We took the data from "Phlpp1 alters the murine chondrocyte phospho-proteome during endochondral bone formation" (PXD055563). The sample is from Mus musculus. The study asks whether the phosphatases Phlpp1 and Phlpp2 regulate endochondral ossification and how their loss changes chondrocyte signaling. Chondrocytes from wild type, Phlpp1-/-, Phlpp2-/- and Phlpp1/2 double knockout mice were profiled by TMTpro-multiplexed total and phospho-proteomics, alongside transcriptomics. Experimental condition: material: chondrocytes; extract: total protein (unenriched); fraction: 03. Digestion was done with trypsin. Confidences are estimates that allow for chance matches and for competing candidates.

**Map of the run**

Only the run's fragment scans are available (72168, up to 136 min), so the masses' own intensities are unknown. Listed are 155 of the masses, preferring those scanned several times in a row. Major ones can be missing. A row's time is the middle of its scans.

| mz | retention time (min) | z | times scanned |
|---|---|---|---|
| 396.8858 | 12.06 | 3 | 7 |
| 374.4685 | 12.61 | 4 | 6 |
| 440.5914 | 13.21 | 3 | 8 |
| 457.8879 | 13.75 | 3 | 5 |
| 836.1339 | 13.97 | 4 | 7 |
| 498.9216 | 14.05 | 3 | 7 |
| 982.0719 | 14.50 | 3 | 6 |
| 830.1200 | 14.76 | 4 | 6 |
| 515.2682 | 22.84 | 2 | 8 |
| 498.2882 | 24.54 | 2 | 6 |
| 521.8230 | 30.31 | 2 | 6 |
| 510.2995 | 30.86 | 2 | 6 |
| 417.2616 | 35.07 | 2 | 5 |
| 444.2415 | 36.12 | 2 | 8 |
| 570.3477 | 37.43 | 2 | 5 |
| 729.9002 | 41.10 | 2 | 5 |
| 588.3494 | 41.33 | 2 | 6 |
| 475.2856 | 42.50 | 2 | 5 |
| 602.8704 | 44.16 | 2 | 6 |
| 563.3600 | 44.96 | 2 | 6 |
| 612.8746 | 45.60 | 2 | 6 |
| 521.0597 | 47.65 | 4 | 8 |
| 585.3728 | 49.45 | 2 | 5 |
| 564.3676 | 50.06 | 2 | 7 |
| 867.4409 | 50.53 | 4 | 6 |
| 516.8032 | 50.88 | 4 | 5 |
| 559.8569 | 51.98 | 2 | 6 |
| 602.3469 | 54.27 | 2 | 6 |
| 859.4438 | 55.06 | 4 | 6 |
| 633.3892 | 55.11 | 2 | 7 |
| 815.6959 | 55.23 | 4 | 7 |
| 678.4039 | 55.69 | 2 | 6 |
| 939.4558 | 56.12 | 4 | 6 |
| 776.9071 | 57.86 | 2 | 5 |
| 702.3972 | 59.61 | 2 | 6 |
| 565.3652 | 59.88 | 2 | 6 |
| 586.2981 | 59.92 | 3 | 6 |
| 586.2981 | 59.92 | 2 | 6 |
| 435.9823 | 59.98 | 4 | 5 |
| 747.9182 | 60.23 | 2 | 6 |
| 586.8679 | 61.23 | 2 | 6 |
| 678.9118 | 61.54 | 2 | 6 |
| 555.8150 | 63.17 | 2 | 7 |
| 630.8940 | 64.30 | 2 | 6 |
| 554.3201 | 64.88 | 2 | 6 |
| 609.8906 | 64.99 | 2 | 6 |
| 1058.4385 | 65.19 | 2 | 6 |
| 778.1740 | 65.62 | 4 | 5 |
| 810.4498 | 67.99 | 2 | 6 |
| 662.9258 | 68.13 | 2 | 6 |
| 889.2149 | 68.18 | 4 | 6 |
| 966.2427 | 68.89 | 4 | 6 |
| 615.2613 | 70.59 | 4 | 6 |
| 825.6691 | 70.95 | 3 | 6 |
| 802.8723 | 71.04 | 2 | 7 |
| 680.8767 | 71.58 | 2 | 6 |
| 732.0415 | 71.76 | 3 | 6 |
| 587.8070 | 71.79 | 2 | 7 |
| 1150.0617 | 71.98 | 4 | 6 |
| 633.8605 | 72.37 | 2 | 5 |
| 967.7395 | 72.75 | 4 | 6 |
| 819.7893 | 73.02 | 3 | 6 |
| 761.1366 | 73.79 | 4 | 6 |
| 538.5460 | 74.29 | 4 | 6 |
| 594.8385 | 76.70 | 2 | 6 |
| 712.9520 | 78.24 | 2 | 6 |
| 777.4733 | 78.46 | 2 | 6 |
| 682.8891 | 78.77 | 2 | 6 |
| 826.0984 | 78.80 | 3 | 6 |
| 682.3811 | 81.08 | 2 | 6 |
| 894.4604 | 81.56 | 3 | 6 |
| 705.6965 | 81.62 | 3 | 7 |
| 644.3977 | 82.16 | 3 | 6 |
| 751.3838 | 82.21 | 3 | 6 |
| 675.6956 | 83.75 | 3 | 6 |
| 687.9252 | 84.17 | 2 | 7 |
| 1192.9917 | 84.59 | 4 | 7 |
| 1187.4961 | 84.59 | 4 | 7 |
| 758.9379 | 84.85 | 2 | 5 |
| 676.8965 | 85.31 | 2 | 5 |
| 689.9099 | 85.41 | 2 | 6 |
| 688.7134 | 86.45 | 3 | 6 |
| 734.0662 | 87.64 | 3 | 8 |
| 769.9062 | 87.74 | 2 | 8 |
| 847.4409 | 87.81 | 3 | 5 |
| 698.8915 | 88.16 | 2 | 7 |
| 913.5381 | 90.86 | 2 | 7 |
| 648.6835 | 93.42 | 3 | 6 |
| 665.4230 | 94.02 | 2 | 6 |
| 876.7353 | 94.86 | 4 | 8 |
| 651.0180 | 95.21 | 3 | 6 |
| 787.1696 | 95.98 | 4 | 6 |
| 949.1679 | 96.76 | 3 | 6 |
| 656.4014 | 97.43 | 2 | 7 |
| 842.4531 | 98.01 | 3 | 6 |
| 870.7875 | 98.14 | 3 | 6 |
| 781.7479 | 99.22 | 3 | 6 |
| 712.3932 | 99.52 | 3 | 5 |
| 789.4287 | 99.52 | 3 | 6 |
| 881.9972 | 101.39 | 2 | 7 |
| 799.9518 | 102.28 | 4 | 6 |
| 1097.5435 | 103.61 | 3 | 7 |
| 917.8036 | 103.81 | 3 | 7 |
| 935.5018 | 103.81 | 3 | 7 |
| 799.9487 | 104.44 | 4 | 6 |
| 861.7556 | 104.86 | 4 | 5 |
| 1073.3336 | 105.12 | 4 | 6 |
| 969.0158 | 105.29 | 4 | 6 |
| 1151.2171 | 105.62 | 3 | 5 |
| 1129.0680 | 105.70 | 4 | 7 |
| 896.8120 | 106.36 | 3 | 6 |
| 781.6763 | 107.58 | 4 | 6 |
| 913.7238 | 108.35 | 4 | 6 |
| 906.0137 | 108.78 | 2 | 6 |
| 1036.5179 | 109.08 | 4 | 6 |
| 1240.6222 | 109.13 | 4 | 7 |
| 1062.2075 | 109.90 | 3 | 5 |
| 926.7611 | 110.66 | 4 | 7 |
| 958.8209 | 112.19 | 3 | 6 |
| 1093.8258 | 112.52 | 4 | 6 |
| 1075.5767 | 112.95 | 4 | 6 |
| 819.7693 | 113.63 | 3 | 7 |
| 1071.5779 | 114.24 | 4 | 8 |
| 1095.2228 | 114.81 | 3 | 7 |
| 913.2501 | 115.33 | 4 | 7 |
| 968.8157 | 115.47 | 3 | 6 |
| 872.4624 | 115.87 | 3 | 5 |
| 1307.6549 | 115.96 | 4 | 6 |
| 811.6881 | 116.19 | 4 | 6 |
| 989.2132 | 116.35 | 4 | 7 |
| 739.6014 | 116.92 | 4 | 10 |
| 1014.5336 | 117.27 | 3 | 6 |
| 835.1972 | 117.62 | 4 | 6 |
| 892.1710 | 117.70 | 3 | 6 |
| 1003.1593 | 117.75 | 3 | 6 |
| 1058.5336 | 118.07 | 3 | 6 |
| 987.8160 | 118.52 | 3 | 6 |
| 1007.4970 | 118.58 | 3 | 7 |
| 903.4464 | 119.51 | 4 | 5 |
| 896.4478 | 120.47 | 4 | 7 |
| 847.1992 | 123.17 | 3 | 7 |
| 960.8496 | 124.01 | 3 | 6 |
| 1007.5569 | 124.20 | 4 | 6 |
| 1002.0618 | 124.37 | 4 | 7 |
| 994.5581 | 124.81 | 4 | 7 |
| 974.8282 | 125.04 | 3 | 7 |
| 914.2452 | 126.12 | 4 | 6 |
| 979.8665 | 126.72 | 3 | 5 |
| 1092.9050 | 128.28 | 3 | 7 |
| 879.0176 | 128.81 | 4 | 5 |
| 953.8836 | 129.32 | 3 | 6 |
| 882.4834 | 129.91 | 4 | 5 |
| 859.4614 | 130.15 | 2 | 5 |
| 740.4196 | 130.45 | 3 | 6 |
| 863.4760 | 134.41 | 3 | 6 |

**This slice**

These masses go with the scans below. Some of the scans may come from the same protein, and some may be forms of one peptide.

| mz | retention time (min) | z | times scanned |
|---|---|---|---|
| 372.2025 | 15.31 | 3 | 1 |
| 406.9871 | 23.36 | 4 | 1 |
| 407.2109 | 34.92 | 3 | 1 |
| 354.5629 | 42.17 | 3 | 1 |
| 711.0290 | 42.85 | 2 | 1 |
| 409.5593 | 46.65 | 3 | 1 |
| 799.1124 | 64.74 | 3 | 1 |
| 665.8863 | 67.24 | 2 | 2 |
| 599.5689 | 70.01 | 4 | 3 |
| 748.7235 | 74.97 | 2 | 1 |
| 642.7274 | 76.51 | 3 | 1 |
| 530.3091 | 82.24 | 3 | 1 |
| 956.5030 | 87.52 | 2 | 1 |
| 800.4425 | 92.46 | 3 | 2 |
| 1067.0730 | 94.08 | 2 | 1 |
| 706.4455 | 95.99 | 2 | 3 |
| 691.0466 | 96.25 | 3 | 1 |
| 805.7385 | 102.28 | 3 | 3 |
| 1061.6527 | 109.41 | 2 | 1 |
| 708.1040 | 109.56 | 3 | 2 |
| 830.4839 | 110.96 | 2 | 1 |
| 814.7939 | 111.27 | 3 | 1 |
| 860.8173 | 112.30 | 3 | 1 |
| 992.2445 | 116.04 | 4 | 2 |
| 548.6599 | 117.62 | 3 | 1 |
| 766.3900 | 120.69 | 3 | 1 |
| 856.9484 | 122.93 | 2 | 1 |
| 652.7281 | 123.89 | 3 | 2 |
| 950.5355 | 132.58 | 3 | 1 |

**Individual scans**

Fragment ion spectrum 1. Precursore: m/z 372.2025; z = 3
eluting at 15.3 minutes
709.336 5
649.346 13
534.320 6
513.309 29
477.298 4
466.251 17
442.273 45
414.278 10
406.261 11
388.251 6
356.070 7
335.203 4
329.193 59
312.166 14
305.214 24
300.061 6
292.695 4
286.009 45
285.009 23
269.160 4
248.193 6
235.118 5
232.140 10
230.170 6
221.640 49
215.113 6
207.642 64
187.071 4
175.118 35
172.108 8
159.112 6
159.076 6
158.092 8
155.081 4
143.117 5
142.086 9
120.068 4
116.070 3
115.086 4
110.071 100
Labelled peaks: 175.12 (y1), 232.14 (y2), 329.19 (y3), 466.25 (y4), 709.34 (y7), 406.26 (b1), 477.30 (b2), 534.32 (b3), 649.35 (b4), 158.09 (y1-NH3), 215.11 (y2-NH3), 312.17 (y3-NH3), 155.08 (int PG), 235.12 (int HP), 110.07 (H immonium), 305.21 (tag ion)
Candidates, best first:
* [TMTpro]-TAGDHPGR	firm, 99%

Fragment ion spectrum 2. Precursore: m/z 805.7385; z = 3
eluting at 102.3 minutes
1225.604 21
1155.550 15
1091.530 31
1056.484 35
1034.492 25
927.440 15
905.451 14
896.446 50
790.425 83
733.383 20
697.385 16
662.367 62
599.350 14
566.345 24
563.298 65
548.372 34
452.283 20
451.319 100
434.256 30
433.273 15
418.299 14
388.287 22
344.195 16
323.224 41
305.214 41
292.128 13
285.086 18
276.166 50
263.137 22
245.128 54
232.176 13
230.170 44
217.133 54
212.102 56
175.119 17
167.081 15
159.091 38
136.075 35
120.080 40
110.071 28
Labelled peaks: 175.12 (y1), 276.17 (y2), 733.38 (y6), 896.45 (y7), 1225.60 (y10), 434.26 (b1), 563.30 (b2), 662.37 (b3), 790.43 (b4), 1091.53 (b6), 136.08 (Y immonium), 159.09 (W immonium), 305.21 (tag ion)
Candidates, best first:
* [TMTpro]-EEVQWDVDTIYLTQDTR	firm, 99%

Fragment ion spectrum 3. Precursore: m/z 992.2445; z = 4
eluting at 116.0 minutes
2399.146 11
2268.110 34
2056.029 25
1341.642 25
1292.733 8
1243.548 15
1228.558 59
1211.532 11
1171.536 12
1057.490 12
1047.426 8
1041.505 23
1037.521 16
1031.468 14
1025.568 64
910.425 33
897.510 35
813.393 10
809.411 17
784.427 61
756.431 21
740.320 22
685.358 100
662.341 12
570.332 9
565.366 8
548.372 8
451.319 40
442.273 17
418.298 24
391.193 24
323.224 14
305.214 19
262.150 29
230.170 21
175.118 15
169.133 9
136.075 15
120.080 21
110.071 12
Labelled peaks: 175.12 (y1), 262.15 (y2), 391.19 (y3), 740.32 (y6), 910.43 (y8), 1057.49 (y9), 1171.54 (y10), 1228.56 (y11), 1341.64 (y12), 442.27 (b1), 570.33 (b2), 685.36 (b3), 784.43 (b4), 897.51 (b5), 1025.57 (b6), 1292.73 (b9), 2056.03 (b16), 2268.11 (b18), 2399.15 (b19), 1211.53 (y11-NH3), 756.43 (a4), 110.07 (H immonium), 120.08 (F immonium), 305.21 (tag ion)
Candidates, best first:
* [TMTpro]-HQDVLQPVAGPGHWNDPDMLLIGNFGLSFDESR	firm, 99%

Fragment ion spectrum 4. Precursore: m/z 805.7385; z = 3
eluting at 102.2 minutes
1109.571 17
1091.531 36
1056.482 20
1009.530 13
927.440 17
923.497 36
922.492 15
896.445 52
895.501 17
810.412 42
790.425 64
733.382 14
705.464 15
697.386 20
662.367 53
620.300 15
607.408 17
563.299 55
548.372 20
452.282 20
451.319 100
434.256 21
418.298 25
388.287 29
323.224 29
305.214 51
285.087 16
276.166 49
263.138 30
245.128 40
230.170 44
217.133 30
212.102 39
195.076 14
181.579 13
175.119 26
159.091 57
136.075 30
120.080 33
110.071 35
Same precursor as scan 2 and at about the same time. Shared peaks include that scan's b2, b3, b4, b6, y1, y2, y6 and y7.
Labelled peaks: 175.12 (y1), 276.17 (y2), 620.30 (y5), 733.38 (y6), 896.45 (y7), 1009.53 (y8), 434.26 (b1), 563.30 (b2), 662.37 (b3), 790.43 (b4), 1091.53 (b6), 136.08 (Y immonium), 159.09 (W immonium), 305.21 (tag ion)
Candidates, best first:
* [TMTpro]-EEVQWDVDTIYLTQDTR	firm, 99%

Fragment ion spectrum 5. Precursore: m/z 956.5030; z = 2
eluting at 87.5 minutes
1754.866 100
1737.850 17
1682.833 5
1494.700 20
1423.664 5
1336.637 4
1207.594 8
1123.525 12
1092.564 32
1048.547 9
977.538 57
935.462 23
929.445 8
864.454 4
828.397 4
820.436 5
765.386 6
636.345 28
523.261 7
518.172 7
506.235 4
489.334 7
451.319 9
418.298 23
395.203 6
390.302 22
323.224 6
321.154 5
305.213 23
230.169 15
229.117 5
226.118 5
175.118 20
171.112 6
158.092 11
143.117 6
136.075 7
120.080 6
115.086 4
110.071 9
Labelled peaks: 175.12 (y1), 395.20 (y3), 523.26 (y4), 636.35 (y5), 765.39 (y6), 864.45 (y7), 977.54 (y8), 1092.56 (y9), 1207.59 (y10), 1336.64 (y11), 1423.66 (y12), 1494.70 (y13), 418.30 (b1), 489.33 (b2), 820.44 (b5), 935.46 (b6), 1048.55 (b7), 158.09 (y1-NH3), 321.15 (y2-NH3), 506.24 (y4-NH3), 390.30 (a1), 229.12 (int DL), 136.08 (Y immonium), 305.21 (tag ion)
Candidates, best first:
* [TMTpro]-IASEDDLVEIQGYR	firm, 99%

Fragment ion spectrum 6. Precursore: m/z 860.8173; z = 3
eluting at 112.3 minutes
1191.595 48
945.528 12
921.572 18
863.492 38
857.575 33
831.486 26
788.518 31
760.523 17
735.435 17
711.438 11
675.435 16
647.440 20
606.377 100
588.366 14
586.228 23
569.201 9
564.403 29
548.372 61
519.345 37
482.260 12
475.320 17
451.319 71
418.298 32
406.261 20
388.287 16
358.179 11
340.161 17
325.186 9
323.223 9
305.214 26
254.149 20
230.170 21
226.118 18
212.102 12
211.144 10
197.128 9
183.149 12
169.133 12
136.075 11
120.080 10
Labelled peaks: 451.32 (y1), 564.40 (y2), 711.44 (y3), 921.57 (y5), 406.26 (b1), 519.35 (b2), 606.38 (b3), 831.49 (b5), 945.53 (b6), 1191.60 (b8), 647.44 (y3-CH4SO), 760.52 (y4-CH4SO), 857.58 (y5-CH4SO), 588.37 (b3-H2O), 183.15 (int PL-CO), 211.14 (int PL), 212.10 (int NP), 226.12 (int PQ), 325.19 (int NPL), 340.16 (int PQN), 358.18 (int PLM[Oxidation]), 586.23 (int PQNMD), 305.21 (tag ion)
Candidates, best first:
* [TMTpro]-TISPQNMDILQNPLM[Oxidation]IK[TMTpro]	firm, 99%

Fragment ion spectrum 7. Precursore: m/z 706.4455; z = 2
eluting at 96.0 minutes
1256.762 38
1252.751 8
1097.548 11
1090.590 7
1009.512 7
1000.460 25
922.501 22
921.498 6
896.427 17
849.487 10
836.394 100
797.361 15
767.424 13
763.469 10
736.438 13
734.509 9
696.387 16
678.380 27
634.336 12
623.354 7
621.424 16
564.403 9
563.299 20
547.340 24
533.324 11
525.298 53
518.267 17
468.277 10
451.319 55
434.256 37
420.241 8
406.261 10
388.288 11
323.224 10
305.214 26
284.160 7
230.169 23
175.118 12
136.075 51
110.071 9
Labelled peaks: 451.32 (y1), 564.40 (y2), 621.42 (y3), 734.51 (y4), 434.26 (b1), 547.34 (b2), 678.38 (b3), 406.26 (a1), 305.21 (tag ion)
Candidates, best first:
* [TMTpro]-EIMLGLK[TMTpro]	firm, 99%

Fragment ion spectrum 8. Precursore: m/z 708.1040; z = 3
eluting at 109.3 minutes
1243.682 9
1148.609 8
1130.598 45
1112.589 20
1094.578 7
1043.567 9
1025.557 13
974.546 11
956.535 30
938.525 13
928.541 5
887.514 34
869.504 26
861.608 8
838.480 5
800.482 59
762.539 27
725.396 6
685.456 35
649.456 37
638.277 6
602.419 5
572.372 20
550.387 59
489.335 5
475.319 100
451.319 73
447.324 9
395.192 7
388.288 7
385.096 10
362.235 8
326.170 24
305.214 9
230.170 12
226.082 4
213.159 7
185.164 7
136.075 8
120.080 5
Labelled peaks: 451.32 (y1), 550.39 (y2), 649.46 (y3), 762.54 (y4), 861.61 (y5), 362.24 (b1), 475.32 (b2), 572.37 (b3), 685.46 (b4), 800.48 (b5), 887.51 (b6), 974.55 (b7), 1148.61 (b9), 869.50 (b6-H2O), 956.54 (b7-H2O), 1043.57 (b8-H2O), 1130.60 (b9-H2O), 1243.68 (b10-H2O), 447.32 (a2), 185.16 (int LV-CO), 213.16 (int LV), 326.17 (int PLD), 305.21 (tag ion)
Candidates, best first:
* [TMTpro]-GIPLDSSSSLVIVVK[TMTpro]	firm, 99%

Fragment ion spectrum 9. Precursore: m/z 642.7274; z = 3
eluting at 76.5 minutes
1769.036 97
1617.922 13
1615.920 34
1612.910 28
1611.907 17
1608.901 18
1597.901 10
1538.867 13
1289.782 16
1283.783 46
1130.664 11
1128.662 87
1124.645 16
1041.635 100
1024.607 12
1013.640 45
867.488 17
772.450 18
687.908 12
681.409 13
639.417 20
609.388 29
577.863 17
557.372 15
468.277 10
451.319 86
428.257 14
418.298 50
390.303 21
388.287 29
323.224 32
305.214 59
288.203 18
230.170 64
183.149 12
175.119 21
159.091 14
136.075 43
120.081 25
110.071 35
Labelled peaks: no assignments
Candidates, best first: unassigned

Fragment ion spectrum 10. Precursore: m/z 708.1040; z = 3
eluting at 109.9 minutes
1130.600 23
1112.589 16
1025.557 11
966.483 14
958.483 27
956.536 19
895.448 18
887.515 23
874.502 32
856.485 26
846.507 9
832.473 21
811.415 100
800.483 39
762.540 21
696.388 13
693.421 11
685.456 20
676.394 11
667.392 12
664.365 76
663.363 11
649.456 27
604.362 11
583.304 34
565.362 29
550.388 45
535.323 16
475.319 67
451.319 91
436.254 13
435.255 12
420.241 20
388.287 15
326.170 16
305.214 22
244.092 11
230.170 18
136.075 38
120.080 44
Same precursor as scan 8. The peaks in common include scan 8's b2, b4, b5, b6, y1, y2, y3 and y4.
Labelled peaks: 451.32 (y1), 550.39 (y2), 649.46 (y3), 762.54 (y4), 475.32 (b2), 685.46 (b4), 800.48 (b5), 887.52 (b6), 956.54 (b7-H2O), 1130.60 (b9-H2O), 326.17 (int PLD), 305.21 (tag ion)
Candidates, best first:
* [TMTpro]-GIPLDSSSSLVIVVK[TMTpro]	firm, 99%

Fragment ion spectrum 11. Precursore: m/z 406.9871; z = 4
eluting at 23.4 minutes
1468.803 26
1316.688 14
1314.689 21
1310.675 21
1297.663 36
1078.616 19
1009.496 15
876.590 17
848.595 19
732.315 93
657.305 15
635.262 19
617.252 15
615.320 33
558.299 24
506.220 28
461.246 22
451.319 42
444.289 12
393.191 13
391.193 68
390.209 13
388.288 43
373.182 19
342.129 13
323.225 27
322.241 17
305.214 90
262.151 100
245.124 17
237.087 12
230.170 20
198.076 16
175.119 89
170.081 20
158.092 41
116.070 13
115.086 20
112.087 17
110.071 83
Labelled peaks: 175.12 (y1), 262.15 (y2), 391.19 (y3), 506.22 (y4), 635.26 (y5), 732.32 (y6), 158.09 (y1-NH3), 245.12 (y2-NH3), 373.18 (y3-H2O), 617.25 (y5-H2O), 876.59 (b2-NH3), 342.13 (int PED), 112.09 (R-NH3 immonium), 305.21 (tag ion)
Candidates, best first:
* [TMTpro]-RK[TMTpro]PEDESR	firm, 99%

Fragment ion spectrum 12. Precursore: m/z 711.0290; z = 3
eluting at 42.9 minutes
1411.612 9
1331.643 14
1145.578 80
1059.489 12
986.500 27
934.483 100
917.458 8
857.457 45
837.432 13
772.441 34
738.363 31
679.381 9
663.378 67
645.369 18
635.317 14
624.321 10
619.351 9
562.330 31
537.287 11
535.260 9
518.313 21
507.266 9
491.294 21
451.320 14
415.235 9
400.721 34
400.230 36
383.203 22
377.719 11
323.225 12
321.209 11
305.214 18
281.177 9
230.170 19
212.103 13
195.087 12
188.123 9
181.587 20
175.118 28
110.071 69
Labelled peaks: 175.12 (y1), 400.23 (y3), 537.29 (y4), 624.32 (y5), 738.36 (y6), 837.43 (y7), 934.48 (y8), 1145.58 (y10), 1331.64 (y12), 491.29 (b1), 562.33 (b2), 663.38 (b3), 400.72 (b4^2+), 857.46 (b5), 986.50 (b6), 383.20 (y3-NH3), 917.46 (y8-NH3), 645.37 (b3-H2O), 195.09 (int HG), 212.10 (int PN), 535.26 (int PVNSH), 110.07 (H immonium), 305.21 (tag ion)
Candidates, best first:
* [TMTpro]-WATHGEPNPVNSHPQR	firm, 99%

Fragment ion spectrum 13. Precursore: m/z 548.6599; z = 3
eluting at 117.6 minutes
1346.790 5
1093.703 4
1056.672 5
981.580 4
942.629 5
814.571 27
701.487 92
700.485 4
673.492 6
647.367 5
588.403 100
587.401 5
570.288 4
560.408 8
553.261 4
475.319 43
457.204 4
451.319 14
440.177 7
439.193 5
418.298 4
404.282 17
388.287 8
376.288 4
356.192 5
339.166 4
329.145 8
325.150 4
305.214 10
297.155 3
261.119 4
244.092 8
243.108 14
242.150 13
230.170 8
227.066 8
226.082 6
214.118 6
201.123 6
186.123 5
Labelled peaks: 261.12 (y2), 404.28 (b1), 475.32 (b2), 588.40 (b3), 701.49 (b4), 814.57 (b5), 942.63 (b6), 1056.67 (b7), 243.11 (y2-H2O), 244.09 (y2-NH3), 356.19 (y3-H2O), 570.29 (y5-H2O), 376.29 (a1), 560.41 (a3), 673.49 (a4), 186.12 (int NV-CO), 214.12 (int NV), 242.15 (int LQ), 329.15 (int NVD), 457.20 (int QNVD), 305.21 (tag ion)
Candidates, best first:
* [TMTpro]-VALILQNVDLQN	firm, 99%

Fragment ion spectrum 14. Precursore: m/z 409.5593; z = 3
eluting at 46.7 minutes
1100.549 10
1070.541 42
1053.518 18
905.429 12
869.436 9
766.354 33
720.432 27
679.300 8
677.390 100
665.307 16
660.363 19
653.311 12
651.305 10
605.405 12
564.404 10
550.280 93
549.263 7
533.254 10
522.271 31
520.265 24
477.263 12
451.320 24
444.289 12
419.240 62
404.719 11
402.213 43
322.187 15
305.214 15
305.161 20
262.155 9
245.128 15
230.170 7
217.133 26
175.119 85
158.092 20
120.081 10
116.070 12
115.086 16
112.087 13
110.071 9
Labelled peaks: 175.12 (y1), 322.19 (y2), 419.24 (y3), 550.28 (y4), 665.31 (y5), 766.35 (y6), 677.39 (b3), 404.72 (b4^2+), 158.09 (y1-NH3), 305.16 (y2-NH3), 402.21 (y3-NH3), 533.25 (y4-NH3), 660.36 (b3-NH3), 217.13 (int PF-CO), 245.13 (int PF), 112.09 (R-NH3 immonium), 120.08 (F immonium), 305.21 (tag ion)
Candidates, best first:
* [TMTpro]-RTDMPFR	firm, 99%

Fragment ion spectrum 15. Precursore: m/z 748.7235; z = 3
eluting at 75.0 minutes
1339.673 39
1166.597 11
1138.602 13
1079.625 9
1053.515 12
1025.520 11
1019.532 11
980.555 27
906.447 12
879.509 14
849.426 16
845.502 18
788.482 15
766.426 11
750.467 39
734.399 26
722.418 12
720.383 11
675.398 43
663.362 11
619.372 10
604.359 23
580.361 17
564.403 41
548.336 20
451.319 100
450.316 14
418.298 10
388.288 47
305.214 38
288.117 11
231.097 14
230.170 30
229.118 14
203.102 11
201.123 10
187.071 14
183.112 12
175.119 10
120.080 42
Labelled peaks: 451.32 (y1), 580.36 (y2), 766.43 (y4), 418.30 (b1), 604.36 (b3), 675.40 (b4), 788.48 (b5), 845.50 (b6), 288.12 (int ADT), 305.21 (tag ion)
Candidates, best first:
* [TMTpro]-LEGALGADTTEDGEEK[TMTpro] picked at isotope +1	firm, 99%

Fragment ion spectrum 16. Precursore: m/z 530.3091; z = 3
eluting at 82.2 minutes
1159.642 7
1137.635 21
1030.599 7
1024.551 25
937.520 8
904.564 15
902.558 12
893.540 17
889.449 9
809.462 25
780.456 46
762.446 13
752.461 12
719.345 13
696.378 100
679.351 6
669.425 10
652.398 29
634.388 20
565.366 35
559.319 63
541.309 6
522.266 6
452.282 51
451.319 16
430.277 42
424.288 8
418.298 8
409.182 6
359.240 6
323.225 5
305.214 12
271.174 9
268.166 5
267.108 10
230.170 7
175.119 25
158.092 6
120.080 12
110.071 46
Labelled peaks: 175.12 (y1), 359.24 (y3), 430.28 (y4), 559.32 (y5), 696.38 (y6), 809.46 (y7), 937.52 (y8), 1024.55 (y9), 1137.64 (y10), 452.28 (b1), 565.37 (b2), 652.40 (b3), 780.46 (b4), 893.54 (b5), 1030.60 (b6), 1159.64 (b7), 158.09 (y1-NH3), 271.17 (y2-NH3), 541.31 (y5-H2O), 679.35 (y6-NH3), 634.39 (b3-H2O), 762.45 (b4-H2O), 424.29 (a1), 752.46 (a4), 267.11 (int HE), 409.18 (int HEAA), 110.07 (H immonium), 120.08 (F immonium), 305.21 (tag ion)
Candidates, best first:
* [TMTpro]-FLSQIHEAALR	firm, 99%

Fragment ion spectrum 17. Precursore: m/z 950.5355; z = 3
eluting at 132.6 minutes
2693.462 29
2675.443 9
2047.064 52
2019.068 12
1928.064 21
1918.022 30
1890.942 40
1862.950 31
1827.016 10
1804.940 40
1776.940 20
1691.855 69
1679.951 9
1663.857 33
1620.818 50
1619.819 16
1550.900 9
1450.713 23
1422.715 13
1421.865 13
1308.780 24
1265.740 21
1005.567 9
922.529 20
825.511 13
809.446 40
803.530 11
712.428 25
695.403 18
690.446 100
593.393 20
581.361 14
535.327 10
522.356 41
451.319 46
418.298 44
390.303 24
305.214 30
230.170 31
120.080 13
Labelled peaks: no assignments
Candidates, best first: no peptide assigned

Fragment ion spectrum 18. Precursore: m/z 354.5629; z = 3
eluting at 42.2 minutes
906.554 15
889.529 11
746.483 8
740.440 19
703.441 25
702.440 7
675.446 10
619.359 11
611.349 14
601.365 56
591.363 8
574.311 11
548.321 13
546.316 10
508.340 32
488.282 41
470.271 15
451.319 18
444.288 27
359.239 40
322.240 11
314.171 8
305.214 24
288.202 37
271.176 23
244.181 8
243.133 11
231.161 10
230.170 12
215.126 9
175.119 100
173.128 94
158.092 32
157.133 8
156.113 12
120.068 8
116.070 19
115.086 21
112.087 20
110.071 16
Labelled peaks: no assignments
Candidates, best first: no reliable match

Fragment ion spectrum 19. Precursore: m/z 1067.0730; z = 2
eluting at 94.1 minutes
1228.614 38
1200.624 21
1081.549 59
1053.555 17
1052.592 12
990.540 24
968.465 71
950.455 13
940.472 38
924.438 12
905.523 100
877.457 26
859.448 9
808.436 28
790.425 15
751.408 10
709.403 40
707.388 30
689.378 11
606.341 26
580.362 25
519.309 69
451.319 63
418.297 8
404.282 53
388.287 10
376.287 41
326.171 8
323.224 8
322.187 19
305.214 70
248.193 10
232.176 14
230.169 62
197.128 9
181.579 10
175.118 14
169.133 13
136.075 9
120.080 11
Labelled peaks: 451.32 (y1), 580.36 (y2), 709.40 (y3), 905.52 (y5), 1052.59 (y6), 404.28 (b1), 519.31 (b2), 606.34 (b3), 707.39 (b4), 808.44 (b5), 968.47 (b6), 1081.55 (b7), 1228.61 (b8), 689.38 (b4-H2O), 790.43 (b5-H2O), 950.46 (b6-H2O), 376.29 (a1), 940.47 (a6), 1053.56 (a7), 1200.62 (a8), 169.13 (int PV-CO), 197.13 (int PV), 326.17 (int PVE), 120.08 (F immonium), 305.21 (tag ion)
Candidates, best first:
* [TMTpro]-VDSTTC[Carbamidomethyl]LFPVEEK[TMTpro]	firm, 99%

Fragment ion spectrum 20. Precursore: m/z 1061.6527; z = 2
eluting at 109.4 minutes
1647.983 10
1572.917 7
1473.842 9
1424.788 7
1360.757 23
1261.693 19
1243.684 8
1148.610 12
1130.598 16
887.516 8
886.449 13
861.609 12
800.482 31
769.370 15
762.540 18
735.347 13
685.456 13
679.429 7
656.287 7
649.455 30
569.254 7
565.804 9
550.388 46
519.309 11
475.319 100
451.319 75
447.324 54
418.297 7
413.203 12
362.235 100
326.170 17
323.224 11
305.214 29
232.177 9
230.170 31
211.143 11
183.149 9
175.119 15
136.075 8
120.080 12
Same neutral mass as scan 8, in a different charge state and at about the same time. Shared peaks include scan 8's b5, b6, b9, y1, y2, y3, y4 and y5.
Labelled peaks: 451.32 (y1), 550.39 (y2), 649.46 (y3), 762.54 (y4), 861.61 (y5), 1647.98 (y13), 362.24 (b1), 475.32 (b2), 685.46 (b4), 800.48 (b5), 887.52 (b6), 1148.61 (b9), 1261.69 (b10), 1360.76 (b11), 1473.84 (b12), 1572.92 (b13), 1130.60 (b9-H2O), 1243.68 (b10-H2O), 447.32 (a2), 183.15 (int IP-CO), 211.14 (int IP), 326.17 (int PLD), 413.20 (int PLDS), 305.21 (tag ion)
Candidates, best first:
* [TMTpro]-GIPLDSSSSLVIVVK[TMTpro]	firm, 99%

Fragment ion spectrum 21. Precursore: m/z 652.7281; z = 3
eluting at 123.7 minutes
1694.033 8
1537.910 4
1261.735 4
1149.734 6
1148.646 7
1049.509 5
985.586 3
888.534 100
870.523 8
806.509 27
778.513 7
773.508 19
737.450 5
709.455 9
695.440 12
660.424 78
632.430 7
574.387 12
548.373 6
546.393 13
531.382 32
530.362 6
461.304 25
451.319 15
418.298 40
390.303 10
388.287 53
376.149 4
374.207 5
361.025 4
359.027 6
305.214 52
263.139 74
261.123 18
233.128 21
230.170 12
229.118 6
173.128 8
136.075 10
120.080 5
Labelled peaks: 263.14 (y2), 695.44 (y3), 418.30 (b1), 531.38 (b2), 660.42 (b3), 773.51 (b4), 888.53 (b5), 985.59 (b6), 1148.65 (b7), 1261.74 (b8), 1694.03 (b9), 870.52 (b5-H2O), 390.30 (a1), 632.43 (a3), 229.12 (int ID), 233.13 (int PY-CO), 261.12 (int PY), 374.21 (int PYL), 376.15 (int DPY), 530.36 (int K[TMTpro]P), 546.39 (int LK[TMTpro]), 709.46 (int YLK[TMTpro]), 806.51 (int PYLK[TMTpro]), 120.08 (F immonium), 136.08 (Y immonium), 305.21 (tag ion)
Candidates, best first:
* [TMTpro]-LLEIDPYLK[TMTpro]PF	firm, 99%

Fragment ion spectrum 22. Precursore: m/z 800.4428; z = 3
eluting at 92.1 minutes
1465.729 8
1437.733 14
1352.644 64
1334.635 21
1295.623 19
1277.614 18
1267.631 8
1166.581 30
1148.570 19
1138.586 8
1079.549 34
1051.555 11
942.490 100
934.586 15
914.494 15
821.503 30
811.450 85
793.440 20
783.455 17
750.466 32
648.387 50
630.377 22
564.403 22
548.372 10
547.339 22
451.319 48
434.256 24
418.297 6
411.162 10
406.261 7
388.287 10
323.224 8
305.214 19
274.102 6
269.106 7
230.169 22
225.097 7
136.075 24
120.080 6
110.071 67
Labelled peaks: 451.32 (y1), 564.40 (y2), 750.47 (y4), 821.50 (y5), 934.59 (y6), 434.26 (b1), 547.34 (b2), 648.39 (b3), 811.45 (b4), 942.49 (b5), 1079.55 (b6), 1166.58 (b7), 1295.62 (b8), 1352.64 (b9), 1465.73 (b10), 630.38 (b3-H2O), 793.44 (b4-H2O), 1148.57 (b7-H2O), 1277.61 (b8-H2O), 1334.64 (b9-H2O), 406.26 (a1), 783.46 (a4), 914.49 (a5), 1051.56 (a6), 1138.59 (a7), 1267.63 (a8), 1437.73 (a10), 225.10 (int HS), 269.11 (int MH), 274.10 (int SEG), 411.16 (int HSEG), 110.07 (H immonium), 136.08 (Y immonium), 305.21 (tag ion)
Candidates, best first:
* [TMTpro]-EITYMHSEGILAGELK[TMTpro]	firm, 99%

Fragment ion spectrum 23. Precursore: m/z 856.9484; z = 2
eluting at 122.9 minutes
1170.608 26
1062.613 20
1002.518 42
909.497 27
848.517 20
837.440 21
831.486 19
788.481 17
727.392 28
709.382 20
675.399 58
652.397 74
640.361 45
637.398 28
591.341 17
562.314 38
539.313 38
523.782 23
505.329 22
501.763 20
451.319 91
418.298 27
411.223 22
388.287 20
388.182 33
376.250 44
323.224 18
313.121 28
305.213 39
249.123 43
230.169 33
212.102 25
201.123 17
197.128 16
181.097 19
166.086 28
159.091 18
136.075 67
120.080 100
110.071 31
Labelled peaks: 166.09 (y1), 313.12 (y2), 376.25 (b1), 539.31 (b2), 640.36 (b3), 727.39 (b4), 1002.52 (b6), 249.12 (y2-CH4SO), 709.38 (b4-H2O), 837.44 (b5-H2O), 1170.61 (b8-H2O), 120.08 (F immonium), 136.08 (Y immonium), 305.21 (tag ion)
Candidates, best first:
* [TMTpro]-AYTSQFVSLVM[Oxidation]F	firm, 99%

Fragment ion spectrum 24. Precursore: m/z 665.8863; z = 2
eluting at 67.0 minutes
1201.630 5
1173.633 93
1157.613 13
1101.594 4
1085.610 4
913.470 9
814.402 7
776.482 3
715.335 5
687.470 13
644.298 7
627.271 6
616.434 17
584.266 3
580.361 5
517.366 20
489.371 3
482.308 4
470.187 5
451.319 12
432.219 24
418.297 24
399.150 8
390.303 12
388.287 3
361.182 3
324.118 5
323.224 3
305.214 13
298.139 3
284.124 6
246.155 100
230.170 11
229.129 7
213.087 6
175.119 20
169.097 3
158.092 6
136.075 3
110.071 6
Labelled peaks: 175.12 (y1), 246.16 (y2), 361.18 (y3), 432.22 (y4), 644.30 (y6), 715.34 (y7), 814.40 (y8), 913.47 (y9), 418.30 (b1), 517.37 (b2), 616.43 (b3), 687.47 (b4), 1085.61 (b8), 158.09 (y1-NH3), 229.13 (y2-NH3), 627.27 (y6-NH3), 390.30 (a1), 489.37 (a2), 169.10 (int AP), 213.09 (int PD), 284.12 (int APD), 399.15 (int PDAD), 470.19 (int PDADA), 305.21 (tag ion)
Candidates, best first:
* [TMTpro]-LVVAPDADAR	firm, 99%

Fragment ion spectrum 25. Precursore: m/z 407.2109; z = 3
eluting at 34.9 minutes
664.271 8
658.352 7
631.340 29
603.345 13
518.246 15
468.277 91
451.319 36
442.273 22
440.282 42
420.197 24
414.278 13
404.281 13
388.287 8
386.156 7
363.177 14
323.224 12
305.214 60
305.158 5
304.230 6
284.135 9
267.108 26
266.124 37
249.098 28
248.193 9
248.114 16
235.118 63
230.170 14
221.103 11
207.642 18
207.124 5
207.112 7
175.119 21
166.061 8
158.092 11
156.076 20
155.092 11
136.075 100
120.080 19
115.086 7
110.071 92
Labelled peaks: 175.12 (y1), 363.18 (y3), 420.20 (y4), 664.27 (y6), 442.27 (b1), 158.09 (y1-NH3), 414.28 (a1), 110.07 (H immonium), 305.21 (tag ion)
Candidates, best first:
* [TMTpro]-HIEDGMGR picked at isotope +1	tentative, 55%

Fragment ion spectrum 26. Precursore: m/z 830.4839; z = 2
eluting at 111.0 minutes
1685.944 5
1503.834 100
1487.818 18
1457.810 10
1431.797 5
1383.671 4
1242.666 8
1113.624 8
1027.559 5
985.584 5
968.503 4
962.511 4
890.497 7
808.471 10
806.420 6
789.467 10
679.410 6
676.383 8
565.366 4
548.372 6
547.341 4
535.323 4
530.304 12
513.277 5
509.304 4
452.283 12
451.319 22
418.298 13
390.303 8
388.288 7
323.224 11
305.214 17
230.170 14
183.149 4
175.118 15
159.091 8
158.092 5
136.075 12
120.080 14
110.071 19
Labelled peaks: 175.12 (y1), 530.30 (y5), 1113.62 (y10), 1242.67 (y11), 418.30 (b1), 547.34 (b2), 676.38 (b3), 789.47 (b4), 158.09 (y1-NH3), 513.28 (y5-NH3), 390.30 (a1), 305.21 (tag ion)
Candidates, best first:
* [TMTpro]-LEELVLENAGLR	firm, 99%

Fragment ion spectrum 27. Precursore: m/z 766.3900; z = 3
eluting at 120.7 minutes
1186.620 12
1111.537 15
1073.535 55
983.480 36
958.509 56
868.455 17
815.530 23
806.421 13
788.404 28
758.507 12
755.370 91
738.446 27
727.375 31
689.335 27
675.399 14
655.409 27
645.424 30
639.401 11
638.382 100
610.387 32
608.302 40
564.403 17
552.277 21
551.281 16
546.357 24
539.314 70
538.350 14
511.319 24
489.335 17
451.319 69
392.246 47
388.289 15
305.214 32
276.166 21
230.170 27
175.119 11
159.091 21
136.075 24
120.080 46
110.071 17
Labelled peaks: 175.12 (y1), 276.17 (y2), 552.28 (y4), 689.34 (y5), 788.40 (y6), 958.51 (y8), 1073.54 (y9), 1186.62 (y10), 551.28 (b2), 608.30 (b3), 755.37 (b4), 868.46 (b5), 983.48 (b6), 1111.54 (b7), 727.38 (a4), 110.07 (H immonium), 120.08 (F immonium), 305.21 (tag ion)
Candidates, best first:
* [TMTpro]-MN[Deamidated]GFIDQIDGIVHFETR	good, 95%

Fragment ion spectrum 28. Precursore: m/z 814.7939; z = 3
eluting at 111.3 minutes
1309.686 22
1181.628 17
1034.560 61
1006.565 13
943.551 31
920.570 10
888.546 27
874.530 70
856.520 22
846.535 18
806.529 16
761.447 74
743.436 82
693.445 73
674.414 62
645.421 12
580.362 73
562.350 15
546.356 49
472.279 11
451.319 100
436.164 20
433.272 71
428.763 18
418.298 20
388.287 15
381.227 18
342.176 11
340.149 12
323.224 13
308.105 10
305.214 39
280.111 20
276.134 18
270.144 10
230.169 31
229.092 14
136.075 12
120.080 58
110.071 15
Labelled peaks: 451.32 (y1), 580.36 (y2), 693.45 (y3), 806.53 (y4), 920.57 (y5), 433.27 (b1), 546.36 (b2), 674.41 (b3), 761.45 (b4), 874.53 (b5), 1034.56 (b6), 1181.63 (b7), 1309.69 (b8), 562.35 (y2-H2O), 743.44 (b4-H2O), 856.52 (b5-H2O), 846.54 (a5), 1006.57 (a6), 229.09 (int NN), 276.13 (int FQ), 280.11 (int C[Carbamidomethyl]F-CO), 308.11 (int C[Carbamidomethyl]F), 342.18 (int QVN), 436.16 (int C[Carbamidomethyl]FQ), 120.08 (F immonium), 305.21 (tag ion)
Candidates, best first:
* [TMTpro]-QIQSLC[Carbamidomethyl]FQVNNLLEK[TMTpro]	firm, 99%

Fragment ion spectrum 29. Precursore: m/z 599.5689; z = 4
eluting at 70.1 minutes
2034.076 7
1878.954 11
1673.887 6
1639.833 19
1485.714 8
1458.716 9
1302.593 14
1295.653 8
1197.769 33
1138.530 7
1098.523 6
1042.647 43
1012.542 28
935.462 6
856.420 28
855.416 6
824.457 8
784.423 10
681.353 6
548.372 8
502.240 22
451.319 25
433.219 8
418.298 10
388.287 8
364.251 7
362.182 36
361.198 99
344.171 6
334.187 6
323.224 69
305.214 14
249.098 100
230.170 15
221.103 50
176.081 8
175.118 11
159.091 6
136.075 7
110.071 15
Labelled peaks: 175.12 (y1), 361.20 (y2), 1295.65 (y7), 1458.72 (y8), 824.46 (b5), 344.17 (y2-NH3), 110.07 (H immonium), 136.08 (Y immonium), 159.09 (W immonium), 305.21 (tag ion)
Candidates, best first:
* [TMTpro]-Q[Ammonia-loss]HLASIYEK[TMTpro]EEDWR	speculative, 35%

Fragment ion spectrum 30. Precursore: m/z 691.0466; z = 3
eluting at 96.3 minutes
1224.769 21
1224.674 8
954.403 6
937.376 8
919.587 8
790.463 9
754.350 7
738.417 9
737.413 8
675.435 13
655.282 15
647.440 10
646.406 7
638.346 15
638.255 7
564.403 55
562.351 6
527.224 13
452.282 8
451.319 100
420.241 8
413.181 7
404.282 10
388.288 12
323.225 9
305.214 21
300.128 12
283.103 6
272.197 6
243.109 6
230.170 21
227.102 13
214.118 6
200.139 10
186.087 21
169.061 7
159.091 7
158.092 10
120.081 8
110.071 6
Labelled peaks: 451.32 (y1), 564.40 (y2), 919.59 (y5), 186.09 (b2), 300.13 (b3), 954.40 (b8), 675.44 (y3-NH3), 169.06 (b2-NH3), 283.10 (b3-NH3), 937.38 (b8-NH3), 158.09 (a2), 214.12 (int VN), 227.10 (int PE), 243.11 (int NQ), 413.18 (int PEW), 527.22 (int NPEW), 655.28 (int PEWNQ), 754.35 (int PEWNQV), 159.09 (W immonium), 305.21 (tag ion)
Candidates, best first:
* NANPEWNQVVNLQIK[TMTpro]	good, 90%

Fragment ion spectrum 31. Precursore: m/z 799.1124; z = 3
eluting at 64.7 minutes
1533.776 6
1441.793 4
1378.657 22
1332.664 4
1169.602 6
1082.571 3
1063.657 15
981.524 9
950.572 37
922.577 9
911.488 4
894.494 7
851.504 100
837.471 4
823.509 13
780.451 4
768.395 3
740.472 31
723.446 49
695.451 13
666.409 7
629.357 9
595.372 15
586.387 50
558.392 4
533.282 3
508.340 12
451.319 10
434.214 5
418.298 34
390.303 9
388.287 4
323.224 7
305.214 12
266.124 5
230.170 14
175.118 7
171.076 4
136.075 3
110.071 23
Labelled peaks: 451.32 (y1), 508.34 (y2), 595.37 (y3), 666.41 (y4), 780.45 (y5), 837.47 (y6), 894.49 (y7), 981.52 (y8), 1082.57 (y9), 1169.60 (y10), 1332.66 (y11), 418.30 (b1), 586.39 (b3), 723.45 (b4), 851.50 (b5), 950.57 (b6), 1063.66 (b7), 533.28 (y9-NH3^2+), 390.30 (a1), 558.39 (a3), 695.45 (a4), 823.51 (a5), 922.58 (a6), 266.12 (int HQ), 434.21 (int PAHQ), 110.07 (H immonium), 136.08 (Y immonium), 305.21 (tag ion)
Candidates, best first:
* [TMTpro]-IPAHQVLYSTSGGNASGK[TMTpro]	firm, 99%

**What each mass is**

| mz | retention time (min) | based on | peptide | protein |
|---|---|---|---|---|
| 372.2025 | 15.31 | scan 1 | [TMTpro]-TAGDHPGR | Gfpt1 |
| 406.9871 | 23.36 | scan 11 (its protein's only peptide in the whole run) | [TMTpro]-RK[TMTpro]PEDESR | Cenps (rests on one peptide) |
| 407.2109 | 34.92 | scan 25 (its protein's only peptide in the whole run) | [TMTpro]-HIEDGMGR picked at isotope +1 (uncertain) | Mfn1, if the peptide is right (rests on one peptide) |
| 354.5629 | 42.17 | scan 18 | unlabelled | - |
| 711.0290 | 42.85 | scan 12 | [TMTpro]-WATHGEPNPVNSHPQR | Gfpt1 |
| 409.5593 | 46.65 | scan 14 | [TMTpro]-RTDMPFR | Naga |
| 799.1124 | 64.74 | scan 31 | [TMTpro]-IPAHQVLYSTSGGNASGK[TMTpro] | Myof |
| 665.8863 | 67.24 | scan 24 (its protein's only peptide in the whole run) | [TMTpro]-LVVAPDADAR | Slc30a7 (rests on one peptide) |
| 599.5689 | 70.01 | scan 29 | [TMTpro]-Q[Ammonia-loss]HLASIYEK[TMTpro]EEDWR (only a guess) | Cops4, if the peptide is right |
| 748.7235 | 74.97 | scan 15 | [TMTpro]-LEGALGADTTEDGEEK[TMTpro] picked at isotope +1 | Myof |
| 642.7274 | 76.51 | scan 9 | unlabelled | - |
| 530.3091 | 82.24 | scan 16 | [TMTpro]-FLSQIHEAALR | Myof |
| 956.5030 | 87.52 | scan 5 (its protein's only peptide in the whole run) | [TMTpro]-IASEDDLVEIQGYR | Mfn1 (rests on one peptide) |
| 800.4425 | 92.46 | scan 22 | [TMTpro]-EITYMHSEGILAGELK[TMTpro] | Gfpt1 (or a close relative) |
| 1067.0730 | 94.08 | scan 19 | [TMTpro]-VDSTTC[Carbamidomethyl]LFPVEEK[TMTpro] | Gfpt1 |
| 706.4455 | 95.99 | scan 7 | [TMTpro]-EIMLGLK[TMTpro] | Gfpt1 |
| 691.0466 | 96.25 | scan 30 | NANPEWNQVVNLQIK[TMTpro] | Myof |
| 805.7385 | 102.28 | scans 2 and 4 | [TMTpro]-EEVQWDVDTIYLTQDTR | Carmil1 |
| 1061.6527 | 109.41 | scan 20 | [TMTpro]-GIPLDSSSSLVIVVK[TMTpro] | Myof |
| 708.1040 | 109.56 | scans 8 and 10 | [TMTpro]-GIPLDSSSSLVIVVK[TMTpro] | Myof |
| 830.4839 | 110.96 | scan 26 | [TMTpro]-LEELVLENAGLR | Carmil1 |
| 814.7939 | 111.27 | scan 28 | [TMTpro]-QIQSLC[Carbamidomethyl]FQVNNLLEK[TMTpro] | Cops4 |
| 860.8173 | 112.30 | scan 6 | [TMTpro]-TISPQNMDILQNPLM[Oxidation]IK[TMTpro] | Naga |
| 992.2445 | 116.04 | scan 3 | [TMTpro]-HQDVLQPVAGPGHWNDPDMLLIGNFGLSFDESR | Naga |
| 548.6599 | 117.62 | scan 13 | [TMTpro]-VALILQNVDLQN | Gbe1 |
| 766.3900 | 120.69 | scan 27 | [TMTpro]-MN[Deamidated]GFIDQIDGIVHFETR | Cops4 |
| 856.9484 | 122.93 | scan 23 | [TMTpro]-AYTSQFVSLVM[Oxidation]F | Gfpt1 |
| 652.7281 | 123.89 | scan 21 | [TMTpro]-LLEIDPYLK[TMTpro]PF | Gbe1 |
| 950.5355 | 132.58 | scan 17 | unlabelled | - |

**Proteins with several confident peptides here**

- Scans 1, 7, 12, 19, 22 and 23: 6 peptides of Glutamine--fructose-6-phosphate aminotransferase [isomerizing] 1 (Gfpt1, P47856). These scans cover residues 96-111, 257-269, 313-320, 493-504, 521-527 and 577-592 of its 697 residues. 1 of the peptides could also come from a close relative.
- Scans 2, 4 and 26: 2 peptides of F-actin-uncapping protein LRRC16A (Carmil1, Q6EDY6). These scans cover residues 176-192 and 248-259 of its 1374 residues.
- Scans 3, 6 and 14: 3 peptides of Alpha-N-acetylgalactosaminidase (Naga, Q9QWR8). These scans cover residues 235-267, 288-304 and 344-350 of its 415 residues.
- Scans 8, 10, 15, 16, 20, 30 and 31: 5 peptides of Myoferlin (Myof, Q69ZN7). These scans cover residues 56-70, 416-430, 716-726, 778-795 and 1081-1096 of its 2048 residues.
- Scans 13 and 21: 2 peptides of 1,4-alpha-glucan-branching enzyme (Gbe1, Q9D6Y9). These scans cover residues 31-41 and 691-702 of its 702 residues.
- Scans 27 and 28: 2 peptides of COP9 signalosome complex subunit 4 (Cops4, O88544). These scans cover residues 348-364 and 373-387 of its 406 residues. Scan 29 may belong here too.